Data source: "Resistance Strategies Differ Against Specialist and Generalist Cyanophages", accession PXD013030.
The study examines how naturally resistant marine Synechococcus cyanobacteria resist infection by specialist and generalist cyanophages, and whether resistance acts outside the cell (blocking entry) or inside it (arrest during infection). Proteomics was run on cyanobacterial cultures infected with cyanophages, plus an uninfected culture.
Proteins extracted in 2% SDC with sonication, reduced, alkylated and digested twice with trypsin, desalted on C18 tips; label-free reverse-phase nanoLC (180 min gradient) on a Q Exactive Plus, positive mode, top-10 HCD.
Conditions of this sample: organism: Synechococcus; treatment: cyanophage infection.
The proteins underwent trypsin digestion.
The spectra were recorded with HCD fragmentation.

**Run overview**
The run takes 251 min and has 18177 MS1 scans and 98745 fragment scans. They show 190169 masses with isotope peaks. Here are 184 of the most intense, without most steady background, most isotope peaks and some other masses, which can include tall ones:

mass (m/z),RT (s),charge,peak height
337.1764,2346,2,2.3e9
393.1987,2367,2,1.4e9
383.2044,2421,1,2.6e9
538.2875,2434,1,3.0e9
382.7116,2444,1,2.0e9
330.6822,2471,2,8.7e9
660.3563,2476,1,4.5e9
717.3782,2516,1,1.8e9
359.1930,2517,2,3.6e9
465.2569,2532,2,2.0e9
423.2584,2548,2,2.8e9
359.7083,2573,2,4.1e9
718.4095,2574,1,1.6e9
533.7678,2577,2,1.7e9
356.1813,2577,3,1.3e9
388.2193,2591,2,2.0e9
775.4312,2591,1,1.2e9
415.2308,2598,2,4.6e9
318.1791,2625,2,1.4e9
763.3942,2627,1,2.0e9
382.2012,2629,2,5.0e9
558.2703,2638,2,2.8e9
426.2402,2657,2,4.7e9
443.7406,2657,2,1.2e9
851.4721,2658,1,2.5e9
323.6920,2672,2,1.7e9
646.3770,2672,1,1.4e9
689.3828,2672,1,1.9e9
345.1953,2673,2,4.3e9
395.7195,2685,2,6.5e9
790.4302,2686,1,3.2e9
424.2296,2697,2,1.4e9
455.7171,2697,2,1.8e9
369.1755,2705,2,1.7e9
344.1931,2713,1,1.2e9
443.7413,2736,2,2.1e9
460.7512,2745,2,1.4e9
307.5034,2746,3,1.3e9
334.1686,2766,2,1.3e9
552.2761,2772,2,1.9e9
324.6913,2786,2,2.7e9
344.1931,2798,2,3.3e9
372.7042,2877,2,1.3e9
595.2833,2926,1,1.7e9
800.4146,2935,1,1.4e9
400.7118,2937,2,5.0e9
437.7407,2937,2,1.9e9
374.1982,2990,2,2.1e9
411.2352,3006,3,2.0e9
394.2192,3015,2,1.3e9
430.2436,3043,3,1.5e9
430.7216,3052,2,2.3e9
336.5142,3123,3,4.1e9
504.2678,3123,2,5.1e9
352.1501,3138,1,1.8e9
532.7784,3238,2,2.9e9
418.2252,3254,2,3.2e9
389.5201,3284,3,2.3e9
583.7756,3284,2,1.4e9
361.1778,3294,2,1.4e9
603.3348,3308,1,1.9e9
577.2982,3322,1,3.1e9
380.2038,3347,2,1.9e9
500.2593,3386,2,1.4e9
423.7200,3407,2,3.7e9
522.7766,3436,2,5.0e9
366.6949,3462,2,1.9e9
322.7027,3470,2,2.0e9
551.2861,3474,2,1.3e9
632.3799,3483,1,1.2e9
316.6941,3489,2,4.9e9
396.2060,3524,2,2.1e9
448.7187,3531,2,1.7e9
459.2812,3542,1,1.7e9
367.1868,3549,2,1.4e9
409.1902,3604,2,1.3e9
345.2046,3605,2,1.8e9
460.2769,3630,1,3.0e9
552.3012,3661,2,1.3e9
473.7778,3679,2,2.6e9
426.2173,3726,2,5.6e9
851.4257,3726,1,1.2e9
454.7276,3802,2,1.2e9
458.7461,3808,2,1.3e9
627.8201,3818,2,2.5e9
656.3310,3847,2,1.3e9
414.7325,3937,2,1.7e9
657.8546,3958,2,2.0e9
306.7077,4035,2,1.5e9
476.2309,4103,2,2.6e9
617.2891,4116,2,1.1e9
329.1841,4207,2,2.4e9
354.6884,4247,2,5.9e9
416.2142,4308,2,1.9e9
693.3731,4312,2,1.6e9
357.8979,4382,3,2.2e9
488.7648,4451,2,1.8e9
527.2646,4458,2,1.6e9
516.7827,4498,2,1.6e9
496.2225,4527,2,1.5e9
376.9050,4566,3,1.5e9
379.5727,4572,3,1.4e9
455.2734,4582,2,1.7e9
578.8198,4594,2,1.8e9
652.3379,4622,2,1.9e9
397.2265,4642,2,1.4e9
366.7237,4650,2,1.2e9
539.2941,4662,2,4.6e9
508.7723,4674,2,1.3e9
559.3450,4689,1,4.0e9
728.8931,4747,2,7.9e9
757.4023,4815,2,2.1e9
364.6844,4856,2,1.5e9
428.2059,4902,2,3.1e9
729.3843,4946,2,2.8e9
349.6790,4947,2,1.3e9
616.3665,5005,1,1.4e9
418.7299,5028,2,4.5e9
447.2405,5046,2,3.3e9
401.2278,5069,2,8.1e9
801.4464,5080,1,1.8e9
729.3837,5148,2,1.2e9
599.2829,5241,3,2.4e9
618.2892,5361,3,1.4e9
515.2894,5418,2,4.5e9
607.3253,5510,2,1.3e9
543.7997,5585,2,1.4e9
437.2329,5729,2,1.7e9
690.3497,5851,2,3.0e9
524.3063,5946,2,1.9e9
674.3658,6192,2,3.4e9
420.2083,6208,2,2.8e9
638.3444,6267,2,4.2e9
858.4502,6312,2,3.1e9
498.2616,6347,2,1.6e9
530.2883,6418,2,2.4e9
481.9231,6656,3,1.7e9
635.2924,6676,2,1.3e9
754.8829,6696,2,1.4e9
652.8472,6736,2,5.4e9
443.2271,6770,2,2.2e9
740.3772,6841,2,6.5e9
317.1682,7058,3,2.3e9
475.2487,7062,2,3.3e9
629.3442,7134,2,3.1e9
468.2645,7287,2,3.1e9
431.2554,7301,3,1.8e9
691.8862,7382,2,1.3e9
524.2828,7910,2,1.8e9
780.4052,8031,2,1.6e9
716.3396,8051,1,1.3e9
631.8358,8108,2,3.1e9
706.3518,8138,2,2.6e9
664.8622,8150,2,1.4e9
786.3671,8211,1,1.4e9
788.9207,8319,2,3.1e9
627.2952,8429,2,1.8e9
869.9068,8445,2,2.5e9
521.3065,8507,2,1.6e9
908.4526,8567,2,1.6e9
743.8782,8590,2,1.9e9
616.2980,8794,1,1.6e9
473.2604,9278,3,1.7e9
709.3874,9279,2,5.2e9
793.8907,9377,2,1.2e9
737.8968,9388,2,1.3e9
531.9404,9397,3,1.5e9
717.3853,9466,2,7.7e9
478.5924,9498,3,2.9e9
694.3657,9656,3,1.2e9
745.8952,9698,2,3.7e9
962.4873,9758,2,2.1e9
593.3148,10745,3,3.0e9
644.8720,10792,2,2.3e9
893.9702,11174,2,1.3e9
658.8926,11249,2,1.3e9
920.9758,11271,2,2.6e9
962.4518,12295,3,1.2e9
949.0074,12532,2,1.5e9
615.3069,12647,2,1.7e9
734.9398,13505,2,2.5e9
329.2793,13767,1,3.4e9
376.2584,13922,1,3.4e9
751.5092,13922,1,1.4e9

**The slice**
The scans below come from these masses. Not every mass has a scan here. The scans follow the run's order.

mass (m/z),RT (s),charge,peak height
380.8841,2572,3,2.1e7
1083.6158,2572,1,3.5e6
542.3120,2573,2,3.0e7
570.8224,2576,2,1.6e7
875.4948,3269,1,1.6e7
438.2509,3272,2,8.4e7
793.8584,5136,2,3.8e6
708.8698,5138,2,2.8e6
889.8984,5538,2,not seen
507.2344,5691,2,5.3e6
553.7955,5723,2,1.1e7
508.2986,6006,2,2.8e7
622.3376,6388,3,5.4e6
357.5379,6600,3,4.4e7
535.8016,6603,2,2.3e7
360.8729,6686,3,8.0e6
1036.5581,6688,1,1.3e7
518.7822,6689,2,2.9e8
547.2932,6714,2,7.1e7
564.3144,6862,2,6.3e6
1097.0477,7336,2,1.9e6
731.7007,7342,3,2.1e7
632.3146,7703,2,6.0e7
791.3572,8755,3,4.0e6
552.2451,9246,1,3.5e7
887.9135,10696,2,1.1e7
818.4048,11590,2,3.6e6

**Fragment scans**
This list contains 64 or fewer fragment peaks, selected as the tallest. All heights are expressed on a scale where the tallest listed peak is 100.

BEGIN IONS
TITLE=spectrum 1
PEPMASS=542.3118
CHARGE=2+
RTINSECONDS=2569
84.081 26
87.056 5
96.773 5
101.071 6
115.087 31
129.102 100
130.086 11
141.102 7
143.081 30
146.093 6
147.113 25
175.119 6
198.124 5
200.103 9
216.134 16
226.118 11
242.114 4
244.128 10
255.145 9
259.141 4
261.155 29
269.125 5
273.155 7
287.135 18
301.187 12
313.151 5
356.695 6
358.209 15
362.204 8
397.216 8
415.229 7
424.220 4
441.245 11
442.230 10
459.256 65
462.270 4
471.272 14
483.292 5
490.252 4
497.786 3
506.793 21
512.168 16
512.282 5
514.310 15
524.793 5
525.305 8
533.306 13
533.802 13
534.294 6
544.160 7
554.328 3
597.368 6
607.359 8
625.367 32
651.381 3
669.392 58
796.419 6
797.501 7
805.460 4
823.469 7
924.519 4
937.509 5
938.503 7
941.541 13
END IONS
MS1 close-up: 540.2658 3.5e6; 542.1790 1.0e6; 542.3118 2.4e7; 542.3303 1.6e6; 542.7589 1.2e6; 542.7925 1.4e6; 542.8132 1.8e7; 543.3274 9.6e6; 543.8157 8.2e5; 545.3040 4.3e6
Match: AAGSKPIPTNK
Probability correct: 99%
Also possible: nothing close
Peak assignments:
129.102 y1-H2O
459.256 y4
669.392 y6
625.367 b7
115.087 a2
143.081 b2
261.155 y2
84.081 immonium K-NH3
147.113 y1
506.793 y10 2+
287.135 b4
216.134 internal SK
471.272 y9 2+
533.802 prec-NH3 2+
941.541 y9
533.306 prec-H2O 2+
130.086 y1-NH3
441.245 y4-H2O
244.128 y2-NH3
442.230 y4-NH3
255.145 internal GSK-H2O
200.103 b3
607.359 b7-H2O
362.204 y3
397.216 b5-H2O
823.469 b9
415.229 b5
273.155 internal GSK
597.368 a7
269.125 b4-H2O
198.124 internal SK-H2O
313.151 internal PTN
512.282 b6
87.056 immonium N
937.509 b10
924.519 y9-NH3
805.460 b9-H2O
259.141 a4
462.270 y9-H2O 2+
651.381 y6-H2O
554.328 y5-H2O
497.786 y10-H2O 2+

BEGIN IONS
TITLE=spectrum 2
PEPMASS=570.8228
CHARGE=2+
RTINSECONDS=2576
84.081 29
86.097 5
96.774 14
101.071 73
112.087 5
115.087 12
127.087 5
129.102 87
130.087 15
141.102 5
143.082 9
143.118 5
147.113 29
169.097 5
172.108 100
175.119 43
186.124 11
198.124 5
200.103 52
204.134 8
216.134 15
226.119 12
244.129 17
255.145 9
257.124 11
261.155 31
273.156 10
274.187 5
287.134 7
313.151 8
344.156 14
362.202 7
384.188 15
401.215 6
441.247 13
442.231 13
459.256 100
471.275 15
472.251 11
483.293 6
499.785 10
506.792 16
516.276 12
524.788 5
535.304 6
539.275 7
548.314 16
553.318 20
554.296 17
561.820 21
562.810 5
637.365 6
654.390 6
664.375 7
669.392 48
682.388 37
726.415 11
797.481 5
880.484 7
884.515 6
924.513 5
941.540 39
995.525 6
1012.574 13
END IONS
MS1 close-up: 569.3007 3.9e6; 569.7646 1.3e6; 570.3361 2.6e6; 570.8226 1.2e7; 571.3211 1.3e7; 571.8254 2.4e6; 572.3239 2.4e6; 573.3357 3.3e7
Relative to scan 1, the neutral mass is about 57.02 Da heavier. Recurring here: that scan's y1, y2, y3, y4, y6, y9, y9 2+ and y10 2+. Moved by the same mass: scan 1's b2 to 200.103, b3 to 257.124, b4 to 344.156, b5 to 472.251, b7 to 682.388.
Match: [Carbamidomethyl]-AAGSKPIPTNK
Probability correct: 85%
Also possible: nothing close
Peak assignments:
459.256 y4
172.108 a2
129.102 y1-H2O
101.071 a1
200.103 b2
669.392 y6
941.540 y9
682.388 b7
261.155 y2
147.113 y1
84.081 immonium K-NH3
561.820 prec-H2O 2+
244.129 y2-NH3
506.792 y10 2+
216.134 internal SK
471.275 y9 2+
130.087 y1-NH3
344.156 b4
441.247 y4-H2O
1012.574 y10
442.231 y4-NH3
257.124 b3
472.251 b5
273.156 internal GSK
255.145 internal GSK-H2O
313.151 internal PTN
362.202 y3
664.375 b7-H2O
880.484 b9
884.515 y8
654.390 a7
797.481 y7
86.097 immonium L/I
924.513 y9-NH3
198.124 internal SK-H2O

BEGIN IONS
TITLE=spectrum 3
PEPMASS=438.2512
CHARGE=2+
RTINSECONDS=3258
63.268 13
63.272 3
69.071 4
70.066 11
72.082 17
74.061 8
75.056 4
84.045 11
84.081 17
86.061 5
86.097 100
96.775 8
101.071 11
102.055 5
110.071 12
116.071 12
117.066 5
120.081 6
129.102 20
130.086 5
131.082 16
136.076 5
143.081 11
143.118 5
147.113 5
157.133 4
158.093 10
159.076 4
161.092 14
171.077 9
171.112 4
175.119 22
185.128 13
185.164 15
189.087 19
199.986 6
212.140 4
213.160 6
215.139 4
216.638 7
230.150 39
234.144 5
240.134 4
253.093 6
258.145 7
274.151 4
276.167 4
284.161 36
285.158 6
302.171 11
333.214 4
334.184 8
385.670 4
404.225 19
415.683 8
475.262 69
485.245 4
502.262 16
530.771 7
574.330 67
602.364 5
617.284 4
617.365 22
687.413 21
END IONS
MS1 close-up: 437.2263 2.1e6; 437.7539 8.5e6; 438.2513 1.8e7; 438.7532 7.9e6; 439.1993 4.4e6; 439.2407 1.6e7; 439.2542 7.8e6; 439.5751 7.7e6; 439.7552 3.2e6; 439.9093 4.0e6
Match: STIVASAAR
Probability correct: 99%
Also possible: nothing close
Peak assignments:
86.097 immonium L/I
475.262 y5
574.330 y6
284.161 b3-H2O
175.119 y1
687.413 y7
404.225 y4
189.087 b2
72.082 immonium V
131.082 internal AS-CO
185.164 internal IV-CO
161.092 a2
143.081 internal AA
302.171 b3
158.093 y1-NH3
171.077 b2-H2O
74.061 immonium T
258.145 internal VAS
213.160 internal IV
143.118 internal VA-CO
215.139 internal TI
171.112 internal VA
159.076 internal AS
240.134 internal VAS-H2O

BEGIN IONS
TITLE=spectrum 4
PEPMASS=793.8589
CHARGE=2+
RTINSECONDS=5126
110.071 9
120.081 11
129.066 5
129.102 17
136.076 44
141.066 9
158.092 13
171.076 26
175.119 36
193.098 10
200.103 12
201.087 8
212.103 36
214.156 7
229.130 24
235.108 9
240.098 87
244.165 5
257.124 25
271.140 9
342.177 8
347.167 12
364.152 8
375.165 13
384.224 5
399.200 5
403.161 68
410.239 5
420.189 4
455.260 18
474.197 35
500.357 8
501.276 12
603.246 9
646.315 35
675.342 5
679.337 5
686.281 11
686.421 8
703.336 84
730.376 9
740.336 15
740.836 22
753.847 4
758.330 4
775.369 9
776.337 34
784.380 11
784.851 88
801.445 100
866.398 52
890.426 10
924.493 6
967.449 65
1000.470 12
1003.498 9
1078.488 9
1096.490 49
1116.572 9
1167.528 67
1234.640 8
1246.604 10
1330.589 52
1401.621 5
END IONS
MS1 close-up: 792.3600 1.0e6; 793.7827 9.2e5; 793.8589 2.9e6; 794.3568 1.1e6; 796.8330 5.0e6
Match: none found

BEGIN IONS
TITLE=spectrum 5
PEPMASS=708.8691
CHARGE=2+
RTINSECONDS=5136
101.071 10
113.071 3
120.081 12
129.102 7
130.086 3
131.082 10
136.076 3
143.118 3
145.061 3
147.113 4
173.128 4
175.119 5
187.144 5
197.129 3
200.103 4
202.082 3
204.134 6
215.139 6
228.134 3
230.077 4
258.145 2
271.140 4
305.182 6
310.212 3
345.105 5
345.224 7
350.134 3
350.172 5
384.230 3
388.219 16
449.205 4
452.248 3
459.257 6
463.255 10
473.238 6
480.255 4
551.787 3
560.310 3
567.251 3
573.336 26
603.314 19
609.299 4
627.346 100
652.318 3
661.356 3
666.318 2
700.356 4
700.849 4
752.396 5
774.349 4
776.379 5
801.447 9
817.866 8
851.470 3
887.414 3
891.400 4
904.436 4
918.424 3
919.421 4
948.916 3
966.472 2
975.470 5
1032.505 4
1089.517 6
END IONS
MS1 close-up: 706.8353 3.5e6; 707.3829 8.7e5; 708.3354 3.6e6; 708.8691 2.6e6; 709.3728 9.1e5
Match: no reliable match

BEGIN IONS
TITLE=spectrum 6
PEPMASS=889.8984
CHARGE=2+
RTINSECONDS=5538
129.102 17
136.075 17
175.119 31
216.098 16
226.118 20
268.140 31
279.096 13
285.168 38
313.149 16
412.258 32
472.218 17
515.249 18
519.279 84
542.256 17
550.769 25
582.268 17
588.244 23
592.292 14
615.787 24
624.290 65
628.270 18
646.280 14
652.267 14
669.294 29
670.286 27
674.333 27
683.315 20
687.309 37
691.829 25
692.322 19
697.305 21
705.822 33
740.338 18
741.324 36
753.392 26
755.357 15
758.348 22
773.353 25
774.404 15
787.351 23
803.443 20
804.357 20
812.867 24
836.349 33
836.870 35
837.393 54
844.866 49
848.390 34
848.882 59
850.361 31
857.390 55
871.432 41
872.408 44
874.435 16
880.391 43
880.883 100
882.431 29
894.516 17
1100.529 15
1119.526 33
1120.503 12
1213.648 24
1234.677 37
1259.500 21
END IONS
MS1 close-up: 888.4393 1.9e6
Match: QRPHPHEFAM[Oxidation]YYDA at M+1
Probability correct: 90%
Also possible: nothing close
Peak assignments:
880.883 prec-NH3 2+
519.279 b4
624.290 b10 2+
857.390 prec-CH4SO 2+
844.866 b13 2+
880.391 prec-H2O 2+
285.168 b2
705.822 b11 2+
836.349 b13-NH3 2+
268.140 b2-NH3
882.431 b7
753.392 b6
550.769 b9 2+
787.351 b12 2+
697.305 b11-NH3 2+
1259.500 y10
515.249 b8 2+
582.268 internal PHEFA
136.075 immonium Y
542.256 b9-NH3 2+
1100.529 b9

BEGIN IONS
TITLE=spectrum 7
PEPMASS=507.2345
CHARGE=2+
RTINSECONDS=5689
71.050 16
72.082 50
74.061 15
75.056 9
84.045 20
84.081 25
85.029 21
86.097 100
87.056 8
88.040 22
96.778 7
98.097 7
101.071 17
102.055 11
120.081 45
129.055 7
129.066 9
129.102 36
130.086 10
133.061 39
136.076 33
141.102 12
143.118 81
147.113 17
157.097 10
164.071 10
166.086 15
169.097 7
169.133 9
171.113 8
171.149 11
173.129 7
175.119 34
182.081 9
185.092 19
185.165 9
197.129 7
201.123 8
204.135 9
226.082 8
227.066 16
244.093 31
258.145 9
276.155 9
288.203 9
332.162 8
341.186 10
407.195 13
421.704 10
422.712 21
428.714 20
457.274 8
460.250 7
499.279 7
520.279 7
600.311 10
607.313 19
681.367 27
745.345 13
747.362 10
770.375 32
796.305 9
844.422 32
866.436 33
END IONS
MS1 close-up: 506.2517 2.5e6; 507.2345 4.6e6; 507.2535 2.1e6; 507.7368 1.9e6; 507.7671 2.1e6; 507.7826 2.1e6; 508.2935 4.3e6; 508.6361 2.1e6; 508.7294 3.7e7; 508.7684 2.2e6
Match: DQYSLMEK
Probability correct: 99%
Also possible: nothing close
Peak assignments:
86.097 immonium L/I
129.102 y1-H2O
136.076 immonium Y
770.375 y6
244.093 b2
84.081 immonium K-NH3
88.040 a1
84.045 immonium E-H2O
607.313 y5
101.071 immonium Q
147.113 y1
227.066 b2-NH3
407.195 y3
102.055 immonium E
130.086 y1-NH3
276.155 y2
258.145 y2-H2O
226.082 b2-H2O
332.162 internal SLM
520.279 y4

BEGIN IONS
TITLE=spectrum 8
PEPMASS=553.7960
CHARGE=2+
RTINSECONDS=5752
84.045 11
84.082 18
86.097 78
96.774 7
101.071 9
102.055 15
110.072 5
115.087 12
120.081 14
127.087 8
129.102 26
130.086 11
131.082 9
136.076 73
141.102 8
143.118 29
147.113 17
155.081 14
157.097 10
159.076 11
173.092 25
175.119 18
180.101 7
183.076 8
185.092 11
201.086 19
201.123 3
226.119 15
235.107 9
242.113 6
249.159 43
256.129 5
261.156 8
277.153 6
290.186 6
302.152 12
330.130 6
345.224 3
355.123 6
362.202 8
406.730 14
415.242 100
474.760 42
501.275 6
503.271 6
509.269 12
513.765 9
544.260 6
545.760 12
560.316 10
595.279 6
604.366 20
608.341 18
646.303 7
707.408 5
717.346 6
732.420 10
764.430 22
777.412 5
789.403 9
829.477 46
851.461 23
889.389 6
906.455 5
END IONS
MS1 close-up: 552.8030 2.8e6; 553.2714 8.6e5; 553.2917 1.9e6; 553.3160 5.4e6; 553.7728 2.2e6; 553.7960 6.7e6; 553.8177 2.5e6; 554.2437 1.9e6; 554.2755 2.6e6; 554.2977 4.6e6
Match: TGPSGVVFGGTK
Probability correct: 99%
Also possible: nothing close
Peak assignments:
474.760 y10 2+
129.102 y1-H2O
851.461 y9
764.430 y8
608.341 y6
84.082 immonium K-NH3
147.113 y1
120.081 immonium F
509.269 y5
159.076 b2
130.086 y1-NH3
131.082 a2
362.202 y4
503.271 y11 2+
256.129 b3
707.408 y7

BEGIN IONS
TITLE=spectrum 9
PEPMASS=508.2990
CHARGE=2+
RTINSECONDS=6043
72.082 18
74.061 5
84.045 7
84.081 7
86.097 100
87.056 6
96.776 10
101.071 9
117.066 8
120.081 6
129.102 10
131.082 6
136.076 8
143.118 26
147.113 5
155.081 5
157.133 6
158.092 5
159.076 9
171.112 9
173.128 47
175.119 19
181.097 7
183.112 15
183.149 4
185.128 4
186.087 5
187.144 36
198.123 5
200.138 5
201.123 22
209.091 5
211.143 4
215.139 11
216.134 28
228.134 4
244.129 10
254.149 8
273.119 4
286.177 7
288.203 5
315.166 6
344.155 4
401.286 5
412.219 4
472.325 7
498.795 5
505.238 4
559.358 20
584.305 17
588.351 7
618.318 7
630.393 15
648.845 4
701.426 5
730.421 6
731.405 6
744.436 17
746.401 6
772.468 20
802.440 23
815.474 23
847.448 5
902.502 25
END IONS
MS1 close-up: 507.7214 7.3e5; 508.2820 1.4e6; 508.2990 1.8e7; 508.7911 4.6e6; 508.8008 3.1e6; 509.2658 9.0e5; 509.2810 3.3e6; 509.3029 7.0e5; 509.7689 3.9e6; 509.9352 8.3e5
Match: ISANASAIIR
Probability correct: 99%
Also possible: nothing close
Peak assignments:
86.097 immonium L/I
173.128 a2
902.502 y9
815.474 y8
201.123 b2
559.358 y5
175.119 y1
744.436 y7
630.393 y6
183.112 b2-H2O
159.076 internal SA
254.149 b3-H2O
472.325 y4
87.056 immonium N
131.082 internal SA-CO
157.133 internal AI-CO
186.087 internal AN
288.203 y2
401.286 y3
158.092 y1-NH3
185.128 internal AI
344.155 internal SANA
273.119 internal SAN

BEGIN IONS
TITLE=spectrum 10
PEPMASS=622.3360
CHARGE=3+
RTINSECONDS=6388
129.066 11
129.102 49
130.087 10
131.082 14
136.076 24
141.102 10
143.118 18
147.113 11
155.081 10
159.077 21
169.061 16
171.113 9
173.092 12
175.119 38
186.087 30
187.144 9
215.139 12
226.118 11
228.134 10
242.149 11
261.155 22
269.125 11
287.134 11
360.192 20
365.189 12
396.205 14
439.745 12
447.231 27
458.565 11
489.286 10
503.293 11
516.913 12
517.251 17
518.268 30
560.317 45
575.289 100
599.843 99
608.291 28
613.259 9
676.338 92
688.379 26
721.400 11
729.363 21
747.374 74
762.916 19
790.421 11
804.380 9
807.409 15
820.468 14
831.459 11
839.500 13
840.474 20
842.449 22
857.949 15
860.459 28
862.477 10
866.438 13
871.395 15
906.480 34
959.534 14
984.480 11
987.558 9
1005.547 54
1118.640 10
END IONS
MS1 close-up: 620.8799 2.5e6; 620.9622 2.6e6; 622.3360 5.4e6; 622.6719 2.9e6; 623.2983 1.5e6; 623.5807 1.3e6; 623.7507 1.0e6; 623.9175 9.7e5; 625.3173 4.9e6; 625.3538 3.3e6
Match: GQTIQAHAVVIATGASANR
Probability correct: 99%
Also possible: nothing close
Peak assignments:
575.289 y6
676.338 y7
747.374 y8
1005.547 b10
175.119 y1
906.480 b9
518.268 y5
186.087 b2
860.459 y9
447.231 y4
842.449 y9-H2O
159.077 internal TG
729.363 y8-H2O
143.118 internal AV-CO
169.061 b2-NH3
807.409 b8
131.082 internal TG-CO
959.534 y10
215.139 internal TI
365.189 y8-H2O 2+
173.092 internal AT
287.134 b3
129.066 internal GA
269.125 b3-H2O
831.459 y17-H2O 2+
242.149 internal IQ
155.081 internal AT-H2O
1118.640 b11
171.113 internal AV
187.144 internal TI-CO

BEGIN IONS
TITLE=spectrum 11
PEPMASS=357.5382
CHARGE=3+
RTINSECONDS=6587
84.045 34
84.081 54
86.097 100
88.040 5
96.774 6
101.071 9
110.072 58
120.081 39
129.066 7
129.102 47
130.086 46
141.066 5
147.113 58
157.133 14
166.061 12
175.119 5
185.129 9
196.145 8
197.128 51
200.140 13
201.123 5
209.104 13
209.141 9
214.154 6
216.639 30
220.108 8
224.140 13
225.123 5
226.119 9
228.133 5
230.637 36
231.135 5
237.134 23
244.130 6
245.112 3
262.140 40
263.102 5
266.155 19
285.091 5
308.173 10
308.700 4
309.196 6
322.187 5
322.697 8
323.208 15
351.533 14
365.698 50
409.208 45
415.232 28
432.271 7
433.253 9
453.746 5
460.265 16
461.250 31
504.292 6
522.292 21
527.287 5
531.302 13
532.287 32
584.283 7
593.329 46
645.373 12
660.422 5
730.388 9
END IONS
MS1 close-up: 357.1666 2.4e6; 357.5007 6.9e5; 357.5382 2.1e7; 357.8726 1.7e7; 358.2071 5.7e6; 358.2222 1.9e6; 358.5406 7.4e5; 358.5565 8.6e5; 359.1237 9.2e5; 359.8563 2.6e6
Match: QLVHALFDK
Probability correct: 99%
Also possible: nothing close
Peak assignments:
86.097 immonium L/I
147.113 y1
110.072 immonium H
84.081 immonium K-NH3
365.698 y6 2+
129.102 y1-H2O
130.086 y1-NH3
593.329 y5
409.208 y3
262.140 y2
120.081 immonium F
230.637 b4-H2O 2+
84.045 immonium Q-NH3
532.287 b5-NH3
461.250 b4-NH3
415.232 y7 2+
237.134 internal VH
522.292 y4
266.155 b5-H2O 2+
460.265 b4-H2O
323.208 b3-H2O
157.133 internal AL-CO
351.533 prec-H2O 3+
209.104 internal HA
531.302 b5-H2O
224.140 b2-H2O
645.373 b6-NH3
308.173 internal VHA
185.129 internal AL
209.141 internal VH-CO
730.388 y6
101.071 a1
322.697 b6-H2O 2+
244.130 y2-H2O
214.154 a2
453.746 b8-H2O 2+
88.040 immonium D
225.123 b2-NH3
263.102 internal FD
322.187 internal HAL
245.112 y2-NH3

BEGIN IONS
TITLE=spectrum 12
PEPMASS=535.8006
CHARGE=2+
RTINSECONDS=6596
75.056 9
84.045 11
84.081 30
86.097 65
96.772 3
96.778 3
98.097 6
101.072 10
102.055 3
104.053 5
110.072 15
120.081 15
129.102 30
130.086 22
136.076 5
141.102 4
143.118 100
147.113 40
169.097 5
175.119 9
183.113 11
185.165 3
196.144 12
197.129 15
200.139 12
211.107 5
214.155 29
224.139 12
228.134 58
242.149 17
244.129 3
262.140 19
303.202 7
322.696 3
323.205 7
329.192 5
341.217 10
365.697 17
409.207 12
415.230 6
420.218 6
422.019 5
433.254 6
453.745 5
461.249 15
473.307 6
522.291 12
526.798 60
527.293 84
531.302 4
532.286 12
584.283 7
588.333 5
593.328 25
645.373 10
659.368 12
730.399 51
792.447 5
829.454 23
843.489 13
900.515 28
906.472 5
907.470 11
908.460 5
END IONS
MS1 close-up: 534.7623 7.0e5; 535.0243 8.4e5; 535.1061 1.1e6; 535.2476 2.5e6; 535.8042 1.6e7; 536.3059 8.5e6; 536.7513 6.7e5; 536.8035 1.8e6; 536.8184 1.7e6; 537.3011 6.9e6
Same neutral mass as scan 11, in a different charge state and at about the same time. Shared peaks include that scan's y1, y2, y3, y4, y5, y6 2+ and y7 2+.
Match: QLVHALFDK
Probability correct: 90%
Also possible: nothing close
Peak assignments:
527.293 prec-NH3 2+
86.097 immonium L/I
526.798 prec-H2O 2+
147.113 y1
129.102 y1-H2O
84.081 immonium K-NH3
214.155 a2
593.328 y5
829.454 y7
130.086 y1-NH3
262.140 y2
365.697 y6 2+
242.149 b2
461.249 b4-NH3
110.072 immonium H
120.081 immonium F
532.286 b5-NH3
409.207 y3
522.291 y4
224.139 b2-H2O
907.470 b8-NH3
84.045 immonium Q-NH3
645.373 b6-NH3
341.217 b3
101.072 a1
323.205 b3-H2O
415.230 y7 2+
453.745 b8-H2O 2+
531.302 b5-H2O
322.696 b6-H2O 2+
244.129 y2-H2O

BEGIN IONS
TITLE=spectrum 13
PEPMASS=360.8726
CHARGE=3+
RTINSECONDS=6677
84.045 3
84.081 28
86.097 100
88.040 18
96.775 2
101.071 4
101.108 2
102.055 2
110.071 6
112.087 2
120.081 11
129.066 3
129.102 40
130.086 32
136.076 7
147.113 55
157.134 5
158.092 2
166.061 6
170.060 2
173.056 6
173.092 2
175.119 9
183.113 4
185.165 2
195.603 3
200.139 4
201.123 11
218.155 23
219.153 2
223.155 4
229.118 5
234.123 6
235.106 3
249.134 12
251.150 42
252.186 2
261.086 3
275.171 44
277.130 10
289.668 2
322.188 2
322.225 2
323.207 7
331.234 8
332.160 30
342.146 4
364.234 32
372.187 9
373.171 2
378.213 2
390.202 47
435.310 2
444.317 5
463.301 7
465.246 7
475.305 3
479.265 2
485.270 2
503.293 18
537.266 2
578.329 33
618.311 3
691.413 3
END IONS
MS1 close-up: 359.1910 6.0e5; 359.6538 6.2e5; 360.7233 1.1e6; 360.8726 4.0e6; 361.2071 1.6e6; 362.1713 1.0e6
Match: LHLVDLDGAK
Probability correct: 99%
Also possible: nothing close
Peak assignments:
86.097 immonium L/I
147.113 y1
390.202 y4
275.171 y3
251.150 b2
129.102 y1-H2O
578.329 b5
364.234 b3
130.086 y1-NH3
84.081 immonium K-NH3
88.040 immonium D
201.123 y2-NH3
372.187 y4-H2O
463.301 b4
465.246 internal HLVD
110.071 immonium H
173.056 internal DG
229.118 internal DL
223.155 a2
200.139 y2-H2O
101.071 internal GA-CO
618.311 y6
691.413 b6
195.603 y4 2+
129.066 internal GA
373.171 y4-NH3
485.270 y5-H2O
289.668 b5 2+
101.108 immonium K
435.310 a4

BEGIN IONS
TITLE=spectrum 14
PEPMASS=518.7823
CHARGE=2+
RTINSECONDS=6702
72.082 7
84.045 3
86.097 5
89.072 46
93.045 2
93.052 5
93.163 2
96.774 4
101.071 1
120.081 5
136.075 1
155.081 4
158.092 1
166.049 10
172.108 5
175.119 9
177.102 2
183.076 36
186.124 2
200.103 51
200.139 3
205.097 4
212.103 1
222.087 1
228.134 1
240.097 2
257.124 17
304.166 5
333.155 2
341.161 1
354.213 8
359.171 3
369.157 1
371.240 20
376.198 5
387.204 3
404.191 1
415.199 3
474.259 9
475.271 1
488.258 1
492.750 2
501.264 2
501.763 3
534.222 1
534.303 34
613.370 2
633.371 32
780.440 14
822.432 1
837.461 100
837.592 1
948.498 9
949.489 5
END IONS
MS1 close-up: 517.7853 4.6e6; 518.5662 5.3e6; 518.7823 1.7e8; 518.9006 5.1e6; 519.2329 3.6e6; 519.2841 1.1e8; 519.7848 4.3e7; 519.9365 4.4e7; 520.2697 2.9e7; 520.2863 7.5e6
Match: AQGFVYPVR
Probability correct: 99%
Also possible: nothing close
Peak assignments:
837.461 y7
200.103 b2
183.076 b2-NH3
534.303 y4
633.371 y5
371.240 y3
257.124 b3
780.440 y6
175.119 y1
948.498 y8-NH3
354.213 y3-NH3
72.082 immonium V
376.198 a4
304.166 internal GFV
172.108 a2
120.081 immonium F
205.097 internal GF
84.045 immonium Q-NH3
333.155 internal QGF
240.097 b3-NH3
177.102 internal GF-CO
404.191 b4
101.071 immonium Q
136.075 immonium Y
158.092 y1-NH3

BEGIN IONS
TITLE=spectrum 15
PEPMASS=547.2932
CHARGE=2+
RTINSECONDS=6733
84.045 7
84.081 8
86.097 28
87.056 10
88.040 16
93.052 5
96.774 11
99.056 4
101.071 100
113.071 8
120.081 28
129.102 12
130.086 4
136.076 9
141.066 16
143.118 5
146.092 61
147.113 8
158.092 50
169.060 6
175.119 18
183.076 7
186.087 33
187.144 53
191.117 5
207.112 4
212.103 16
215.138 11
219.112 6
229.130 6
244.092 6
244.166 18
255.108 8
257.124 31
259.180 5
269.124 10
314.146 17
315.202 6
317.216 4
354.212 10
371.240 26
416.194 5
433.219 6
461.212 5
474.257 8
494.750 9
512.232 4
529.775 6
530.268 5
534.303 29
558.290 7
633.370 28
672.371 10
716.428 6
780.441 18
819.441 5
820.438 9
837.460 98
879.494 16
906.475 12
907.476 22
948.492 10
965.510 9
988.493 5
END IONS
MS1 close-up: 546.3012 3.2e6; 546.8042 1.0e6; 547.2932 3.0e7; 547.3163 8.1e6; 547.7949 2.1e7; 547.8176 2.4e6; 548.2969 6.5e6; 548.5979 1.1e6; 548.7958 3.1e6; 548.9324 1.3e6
Against scan 14, this peptide measures about 57.02 Da heavier. Shared peaks include scan 14's y1, y3, y4, y5, y6 and y7. Moved by the same mass: scan 14's b2 to 257.124, b3 to 314.146, b4 to 461.212.
Match: [Carbamidomethyl]-AQGFVYPVR
Probability correct: 75%
Also possible: nothing close
Peak assignments:
101.071 a1
837.460 y7
158.092 y1-NH3
186.087 internal QG
257.124 b2
534.303 y4
120.081 immonium F
633.370 y5
371.240 y3
175.119 y1
780.441 y6
314.146 b3
948.492 y8-NH3
354.212 y3-NH3
136.076 immonium Y
820.438 y7-NH3
84.045 immonium Q-NH3
433.219 a4
229.130 a2
461.212 b4

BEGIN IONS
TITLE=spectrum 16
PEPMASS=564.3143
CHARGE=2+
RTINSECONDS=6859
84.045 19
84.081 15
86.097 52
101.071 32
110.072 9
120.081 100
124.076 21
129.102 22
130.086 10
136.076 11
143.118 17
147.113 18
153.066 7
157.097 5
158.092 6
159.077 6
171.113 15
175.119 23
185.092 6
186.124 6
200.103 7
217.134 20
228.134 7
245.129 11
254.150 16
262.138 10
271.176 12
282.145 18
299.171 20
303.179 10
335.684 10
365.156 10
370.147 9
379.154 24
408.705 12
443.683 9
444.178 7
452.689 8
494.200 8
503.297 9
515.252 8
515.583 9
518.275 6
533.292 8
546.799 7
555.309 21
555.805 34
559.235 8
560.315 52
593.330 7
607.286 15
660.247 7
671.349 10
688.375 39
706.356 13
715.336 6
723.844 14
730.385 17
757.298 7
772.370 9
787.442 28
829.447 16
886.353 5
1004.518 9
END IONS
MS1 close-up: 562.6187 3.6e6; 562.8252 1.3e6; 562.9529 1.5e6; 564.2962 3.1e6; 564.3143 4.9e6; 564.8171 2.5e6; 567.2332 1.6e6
Compared with scan 11, this peptide measures about 57.02 Da heavier. The peaks in common include scan 11's y1, y2, y5 and y6.
Match: [Carbamidomethyl]-QLVHALFDK
Probability correct: 60%
Also possible: nothing close
Peak assignments:
120.081 immonium F
86.097 immonium L/I
555.805 prec-NH3 2+
101.071 immonium Q
129.102 y1-H2O
555.309 prec-H2O 2+
299.171 b2
84.045 immonium Q-NH3
282.145 b2-NH3
147.113 y1
730.385 y6
829.447 y7
84.081 immonium K-NH3
271.176 a2
262.138 y2
130.086 y1-NH3
110.072 immonium H
593.330 y5
518.275 b4-NH3
158.092 a1

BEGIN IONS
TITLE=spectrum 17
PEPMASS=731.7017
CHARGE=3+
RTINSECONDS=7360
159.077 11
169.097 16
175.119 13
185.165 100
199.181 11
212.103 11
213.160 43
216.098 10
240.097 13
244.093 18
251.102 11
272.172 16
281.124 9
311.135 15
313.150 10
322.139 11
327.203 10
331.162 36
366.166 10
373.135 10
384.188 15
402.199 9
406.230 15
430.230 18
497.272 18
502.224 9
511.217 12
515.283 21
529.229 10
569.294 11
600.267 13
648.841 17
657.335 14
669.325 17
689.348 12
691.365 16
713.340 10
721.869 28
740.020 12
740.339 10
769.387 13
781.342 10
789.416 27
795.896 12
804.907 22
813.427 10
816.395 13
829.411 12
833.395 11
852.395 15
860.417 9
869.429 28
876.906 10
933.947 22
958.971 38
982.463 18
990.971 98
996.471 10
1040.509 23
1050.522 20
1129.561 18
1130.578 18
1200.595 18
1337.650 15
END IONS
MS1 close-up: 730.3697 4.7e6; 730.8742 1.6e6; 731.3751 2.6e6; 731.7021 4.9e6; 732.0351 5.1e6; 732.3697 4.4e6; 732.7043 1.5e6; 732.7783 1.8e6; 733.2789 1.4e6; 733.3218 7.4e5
Match: IVNEEASLHASNVM[Oxidation]LYSTAK
Probability correct: 99%
Also possible: nothing close
Peak assignments:
185.165 a2
990.971 y18 2+
213.160 b2
958.971 y18-CH4SO 2+
869.429 y16 2+
1040.509 y19 2+
804.907 y15 2+
933.947 y17 2+
1200.595 y11
244.093 internal NE
982.463 y18-NH3 2+
1129.561 y10
669.325 y12 2+
406.230 y4
1337.650 y12
769.387 y14 2+
829.411 y7
795.896 y15-H2O 2+
569.294 y5
159.077 internal AS
251.102 internal YS
327.203 b3
216.098 internal NE-CO
373.135 internal NEE
860.417 y16-H2O 2+

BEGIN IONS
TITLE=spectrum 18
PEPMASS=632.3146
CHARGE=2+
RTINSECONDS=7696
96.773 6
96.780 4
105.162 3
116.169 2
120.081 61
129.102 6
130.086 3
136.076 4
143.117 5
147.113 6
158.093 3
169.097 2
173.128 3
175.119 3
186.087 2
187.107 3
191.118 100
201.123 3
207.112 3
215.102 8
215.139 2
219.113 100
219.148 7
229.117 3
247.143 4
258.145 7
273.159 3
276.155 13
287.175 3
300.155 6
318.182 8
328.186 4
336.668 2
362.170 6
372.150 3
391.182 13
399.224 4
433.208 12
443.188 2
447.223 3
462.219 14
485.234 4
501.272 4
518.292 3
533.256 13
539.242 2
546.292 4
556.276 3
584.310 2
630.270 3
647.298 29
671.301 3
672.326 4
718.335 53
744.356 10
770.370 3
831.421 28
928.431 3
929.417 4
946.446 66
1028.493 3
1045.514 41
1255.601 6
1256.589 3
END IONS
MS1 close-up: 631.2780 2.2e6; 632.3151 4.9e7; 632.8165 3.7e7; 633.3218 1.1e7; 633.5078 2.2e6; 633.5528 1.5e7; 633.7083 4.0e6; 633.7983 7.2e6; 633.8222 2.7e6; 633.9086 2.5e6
Match: AFVDLANAADEK
Probability correct: 99%
Also possible: nothing close
Peak assignments:
219.113 b2
191.118 a2
946.446 y9
120.081 immonium F
718.335 y7
1045.514 y10
647.298 y6
831.421 y8
462.219 y4
391.182 y3
276.155 y2
533.256 y5
433.208 b4
215.102 internal VD
318.182 b3
258.145 y2-H2O
219.148 internal FV-CO
147.113 y1
300.155 internal DLA
362.170 internal FVD
129.102 y1-H2O
328.186 internal VDL
546.292 b5
247.143 internal FV
399.224 internal VDLA
929.417 y9-NH3
187.107 internal VD-CO
130.086 y1-NH3
928.431 y9-H2O
158.093 internal AN-CO
372.150 internal NAAD
229.117 internal DL
201.123 internal DL-CO
1028.493 y10-NH3
630.270 y6-NH3
186.087 internal AN

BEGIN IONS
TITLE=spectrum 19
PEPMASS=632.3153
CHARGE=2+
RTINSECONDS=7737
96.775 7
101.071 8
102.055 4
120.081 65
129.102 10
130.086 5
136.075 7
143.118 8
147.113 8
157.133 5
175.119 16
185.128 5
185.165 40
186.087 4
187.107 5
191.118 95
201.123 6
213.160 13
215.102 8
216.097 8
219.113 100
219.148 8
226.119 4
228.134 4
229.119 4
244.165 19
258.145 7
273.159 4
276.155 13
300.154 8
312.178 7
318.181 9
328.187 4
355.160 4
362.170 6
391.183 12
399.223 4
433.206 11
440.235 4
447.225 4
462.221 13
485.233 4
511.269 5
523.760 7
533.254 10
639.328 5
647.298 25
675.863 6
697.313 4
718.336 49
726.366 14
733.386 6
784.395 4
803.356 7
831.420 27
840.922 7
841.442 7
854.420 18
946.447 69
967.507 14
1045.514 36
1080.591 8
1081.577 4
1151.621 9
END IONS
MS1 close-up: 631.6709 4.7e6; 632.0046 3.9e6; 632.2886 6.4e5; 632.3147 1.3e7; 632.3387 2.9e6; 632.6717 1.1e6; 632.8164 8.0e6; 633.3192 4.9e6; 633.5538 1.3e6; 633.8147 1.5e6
Same precursor as scan 18. The peaks in common include scan 18's y3, y4, y5, y6, y7, y8, y9 and y10.
Match: AFVDLANAADEK
Probability correct: 99%
Also possible: nothing close
Peak assignments:
219.113 b2
191.118 a2
946.447 y9
120.081 immonium F
718.336 y7
1045.514 y10
831.420 y8
647.298 y6
462.221 y4
276.155 y2
391.183 y3
433.206 b4
533.254 y5
129.102 y1-H2O
318.181 b3
147.113 y1
300.154 internal DLA
215.102 internal VD
258.145 y2-H2O
362.170 internal FVD
201.123 internal DL-CO
187.107 internal VD-CO
157.133 internal LA-CO
130.086 y1-NH3
185.128 internal LA
186.087 internal AN
399.223 internal VDLA
102.055 immonium E
784.395 b8-H2O
328.187 internal VDL
229.119 internal DL

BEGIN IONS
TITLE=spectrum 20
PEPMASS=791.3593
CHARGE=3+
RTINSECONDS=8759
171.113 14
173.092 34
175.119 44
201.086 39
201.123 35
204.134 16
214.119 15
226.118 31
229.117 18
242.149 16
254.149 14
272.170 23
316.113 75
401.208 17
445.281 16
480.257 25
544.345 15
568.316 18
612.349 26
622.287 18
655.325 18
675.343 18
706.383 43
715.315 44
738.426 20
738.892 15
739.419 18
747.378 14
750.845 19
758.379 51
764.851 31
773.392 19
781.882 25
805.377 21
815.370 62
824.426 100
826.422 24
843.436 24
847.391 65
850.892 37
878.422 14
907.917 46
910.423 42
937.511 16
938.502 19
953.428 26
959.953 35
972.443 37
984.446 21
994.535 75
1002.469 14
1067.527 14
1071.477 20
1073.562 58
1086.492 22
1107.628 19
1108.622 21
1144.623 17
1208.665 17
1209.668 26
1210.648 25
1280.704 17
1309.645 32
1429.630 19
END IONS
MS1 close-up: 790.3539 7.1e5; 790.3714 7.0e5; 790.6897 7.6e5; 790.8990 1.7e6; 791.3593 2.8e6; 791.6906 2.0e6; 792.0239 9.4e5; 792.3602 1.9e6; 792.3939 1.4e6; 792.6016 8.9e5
Match: AEDLENATVADATSHPNWSMGR
Probability correct: 99%
Also possible: nothing close
Peak assignments:
316.113 b3
847.391 y7
815.370 y15 2+
907.917 y17 2+
715.315 y13 2+
175.119 y1
201.086 b2
972.443 y18 2+
850.892 y16 2+
173.092 a2
764.851 y14 2+
953.428 b18-NH3 2+
1086.492 y20 2+
984.446 y8
1071.477 y9
1429.630 y13
622.287 y11 2+

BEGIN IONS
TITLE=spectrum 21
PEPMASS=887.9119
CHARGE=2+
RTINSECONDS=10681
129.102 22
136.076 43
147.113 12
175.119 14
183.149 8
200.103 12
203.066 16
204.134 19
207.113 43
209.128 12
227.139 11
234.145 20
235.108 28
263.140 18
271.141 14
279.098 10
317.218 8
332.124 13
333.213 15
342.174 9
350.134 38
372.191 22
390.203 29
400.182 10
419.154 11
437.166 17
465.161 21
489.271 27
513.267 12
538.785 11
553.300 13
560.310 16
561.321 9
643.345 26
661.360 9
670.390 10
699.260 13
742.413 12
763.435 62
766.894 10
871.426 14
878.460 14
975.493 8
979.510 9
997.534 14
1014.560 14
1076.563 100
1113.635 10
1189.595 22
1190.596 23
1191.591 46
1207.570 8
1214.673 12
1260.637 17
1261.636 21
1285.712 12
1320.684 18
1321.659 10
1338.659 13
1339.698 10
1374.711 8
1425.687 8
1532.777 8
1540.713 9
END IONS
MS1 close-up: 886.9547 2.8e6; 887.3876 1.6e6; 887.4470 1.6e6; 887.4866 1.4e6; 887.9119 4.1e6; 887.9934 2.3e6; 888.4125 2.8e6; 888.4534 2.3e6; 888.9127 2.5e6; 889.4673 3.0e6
Match: AYDSFDPTDPLGYVSK
Probability correct: 99%
Also possible: nothing close
Peak assignments:
1076.563 y10
763.435 y7
1191.591 y11
207.113 a2
136.076 immonium Y
350.134 b3
235.108 b2
129.102 y1-H2O
465.161 internal DSFD
234.145 y2
263.140 internal YV
437.166 b4
203.066 internal DS
333.213 y3
878.460 y8
1338.659 y12
699.260 b6
553.300 y5
332.124 b3-H2O
147.113 y1
419.154 b4-H2O
538.785 y10 2+
279.098 internal YD
1540.713 y14
979.510 y9
1425.687 y13

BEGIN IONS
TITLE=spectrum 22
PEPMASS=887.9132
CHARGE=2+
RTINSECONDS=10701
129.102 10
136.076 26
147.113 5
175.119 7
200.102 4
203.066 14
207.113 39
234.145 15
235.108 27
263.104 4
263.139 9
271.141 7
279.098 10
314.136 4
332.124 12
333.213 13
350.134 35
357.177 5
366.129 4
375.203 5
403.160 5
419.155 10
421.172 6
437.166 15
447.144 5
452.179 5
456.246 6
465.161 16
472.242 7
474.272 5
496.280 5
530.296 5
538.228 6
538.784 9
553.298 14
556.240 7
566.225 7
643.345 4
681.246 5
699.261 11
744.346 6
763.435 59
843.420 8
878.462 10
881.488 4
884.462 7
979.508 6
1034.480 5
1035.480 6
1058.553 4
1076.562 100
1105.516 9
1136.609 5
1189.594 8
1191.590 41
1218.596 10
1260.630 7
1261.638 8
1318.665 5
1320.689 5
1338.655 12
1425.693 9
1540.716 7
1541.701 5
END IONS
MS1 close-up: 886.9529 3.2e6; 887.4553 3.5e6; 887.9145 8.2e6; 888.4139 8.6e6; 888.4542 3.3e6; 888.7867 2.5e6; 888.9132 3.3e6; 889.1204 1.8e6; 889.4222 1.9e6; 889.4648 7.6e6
Same precursor as scan 21 and at about the same time. Shared peaks include that scan's y8, y9, y10, y10 2+, y11, y12, y13 and y14.
Match: AYDSFDPTDPLGYVSK
Probability correct: 99%
Also possible: nothing close
Peak assignments:
1076.562 y10
763.435 y7
1191.590 y11
207.113 a2
350.134 b3
235.108 b2
136.076 immonium Y
465.161 internal DSFD
437.166 b4
234.145 y2
553.298 y5
203.066 internal DS
333.213 y3
1338.655 y12
332.124 b3-H2O
699.261 b6
129.102 y1-H2O
419.155 b4-H2O
878.462 y8
279.098 internal YD
263.139 internal YV
1425.693 y13
538.784 y10 2+
566.225 b5-H2O
1540.716 y14
979.508 y9
147.113 y1
496.280 y4
530.296 internal PLGYV
681.246 b6-H2O
314.136 internal DPT
366.129 internal YDS
1058.553 y10-H2O
263.104 internal FD

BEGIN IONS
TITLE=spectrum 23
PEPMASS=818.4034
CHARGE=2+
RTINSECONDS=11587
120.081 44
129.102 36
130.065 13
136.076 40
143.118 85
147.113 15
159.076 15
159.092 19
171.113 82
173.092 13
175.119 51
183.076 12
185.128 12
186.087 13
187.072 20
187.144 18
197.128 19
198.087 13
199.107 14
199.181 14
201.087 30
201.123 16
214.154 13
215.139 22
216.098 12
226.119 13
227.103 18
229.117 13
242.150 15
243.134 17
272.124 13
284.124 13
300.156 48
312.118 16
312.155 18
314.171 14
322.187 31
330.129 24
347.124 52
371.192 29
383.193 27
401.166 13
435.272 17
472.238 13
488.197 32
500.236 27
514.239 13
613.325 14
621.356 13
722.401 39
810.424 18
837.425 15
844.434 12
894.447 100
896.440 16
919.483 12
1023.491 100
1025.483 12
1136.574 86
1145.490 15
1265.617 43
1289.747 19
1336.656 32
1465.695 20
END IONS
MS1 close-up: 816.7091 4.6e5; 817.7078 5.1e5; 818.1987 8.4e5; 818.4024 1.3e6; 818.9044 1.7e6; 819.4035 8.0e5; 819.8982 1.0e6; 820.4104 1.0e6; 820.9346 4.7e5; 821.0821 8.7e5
Match: AVEAELEGDTWLFR
Probability correct: 99%
Also possible: nothing close
Peak assignments:
894.447 y7
1023.491 y8
1136.574 y9
143.118 a2
171.113 b2
175.119 y1
300.156 b3
120.081 immonium F
1265.617 y10
722.401 y5
1336.656 y11
322.187 y2
201.087 internal EA
371.192 b4
500.236 b5
330.129 internal EAE
215.139 internal EL-CO
1465.695 y12
187.072 internal EG
159.092 immonium W
243.134 internal EL
435.272 y3
201.123 internal VE-CO
312.118 internal EAE-H2O
837.425 y6
159.076 internal EG-CO
613.325 b6
314.171 internal AEL
472.238 a5
621.356 y4
173.092 internal EA-CO
229.117 internal VE
183.076 internal EA-H2O

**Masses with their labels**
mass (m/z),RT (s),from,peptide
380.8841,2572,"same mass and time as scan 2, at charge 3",[Carbamidomethyl]-AAGSKPIPTNK
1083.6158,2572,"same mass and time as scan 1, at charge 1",AAGSKPIPTNK
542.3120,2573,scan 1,AAGSKPIPTNK
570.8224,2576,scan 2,[Carbamidomethyl]-AAGSKPIPTNK
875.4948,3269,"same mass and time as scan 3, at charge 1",STIVASAAR
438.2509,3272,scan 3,STIVASAAR
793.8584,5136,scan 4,unlabelled
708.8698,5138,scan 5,unlabelled
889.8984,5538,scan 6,QRPHPHEFAM[Oxidation]YYDA at M+1
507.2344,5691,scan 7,DQYSLMEK
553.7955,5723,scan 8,TGPSGVVFGGTK
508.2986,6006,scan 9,ISANASAIIR
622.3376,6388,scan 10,GQTIQAHAVVIATGASANR
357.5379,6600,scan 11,QLVHALFDK
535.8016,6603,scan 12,QLVHALFDK
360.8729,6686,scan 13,LHLVDLDGAK
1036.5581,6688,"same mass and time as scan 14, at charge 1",AQGFVYPVR
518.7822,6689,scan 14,AQGFVYPVR
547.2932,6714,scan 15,[Carbamidomethyl]-AQGFVYPVR (uncertain)
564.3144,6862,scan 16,[Carbamidomethyl]-QLVHALFDK (uncertain)
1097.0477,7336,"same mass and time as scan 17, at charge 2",IVNEEASLHASNVM[Oxidation]LYSTAK
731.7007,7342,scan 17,IVNEEASLHASNVM[Oxidation]LYSTAK
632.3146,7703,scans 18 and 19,AFVDLANAADEK
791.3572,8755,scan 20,AEDLENATVADATSHPNWSMGR
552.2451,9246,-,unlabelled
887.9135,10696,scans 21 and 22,AYDSFDPTDPLGYVSK
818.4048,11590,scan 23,AVEAELEGDTWLFR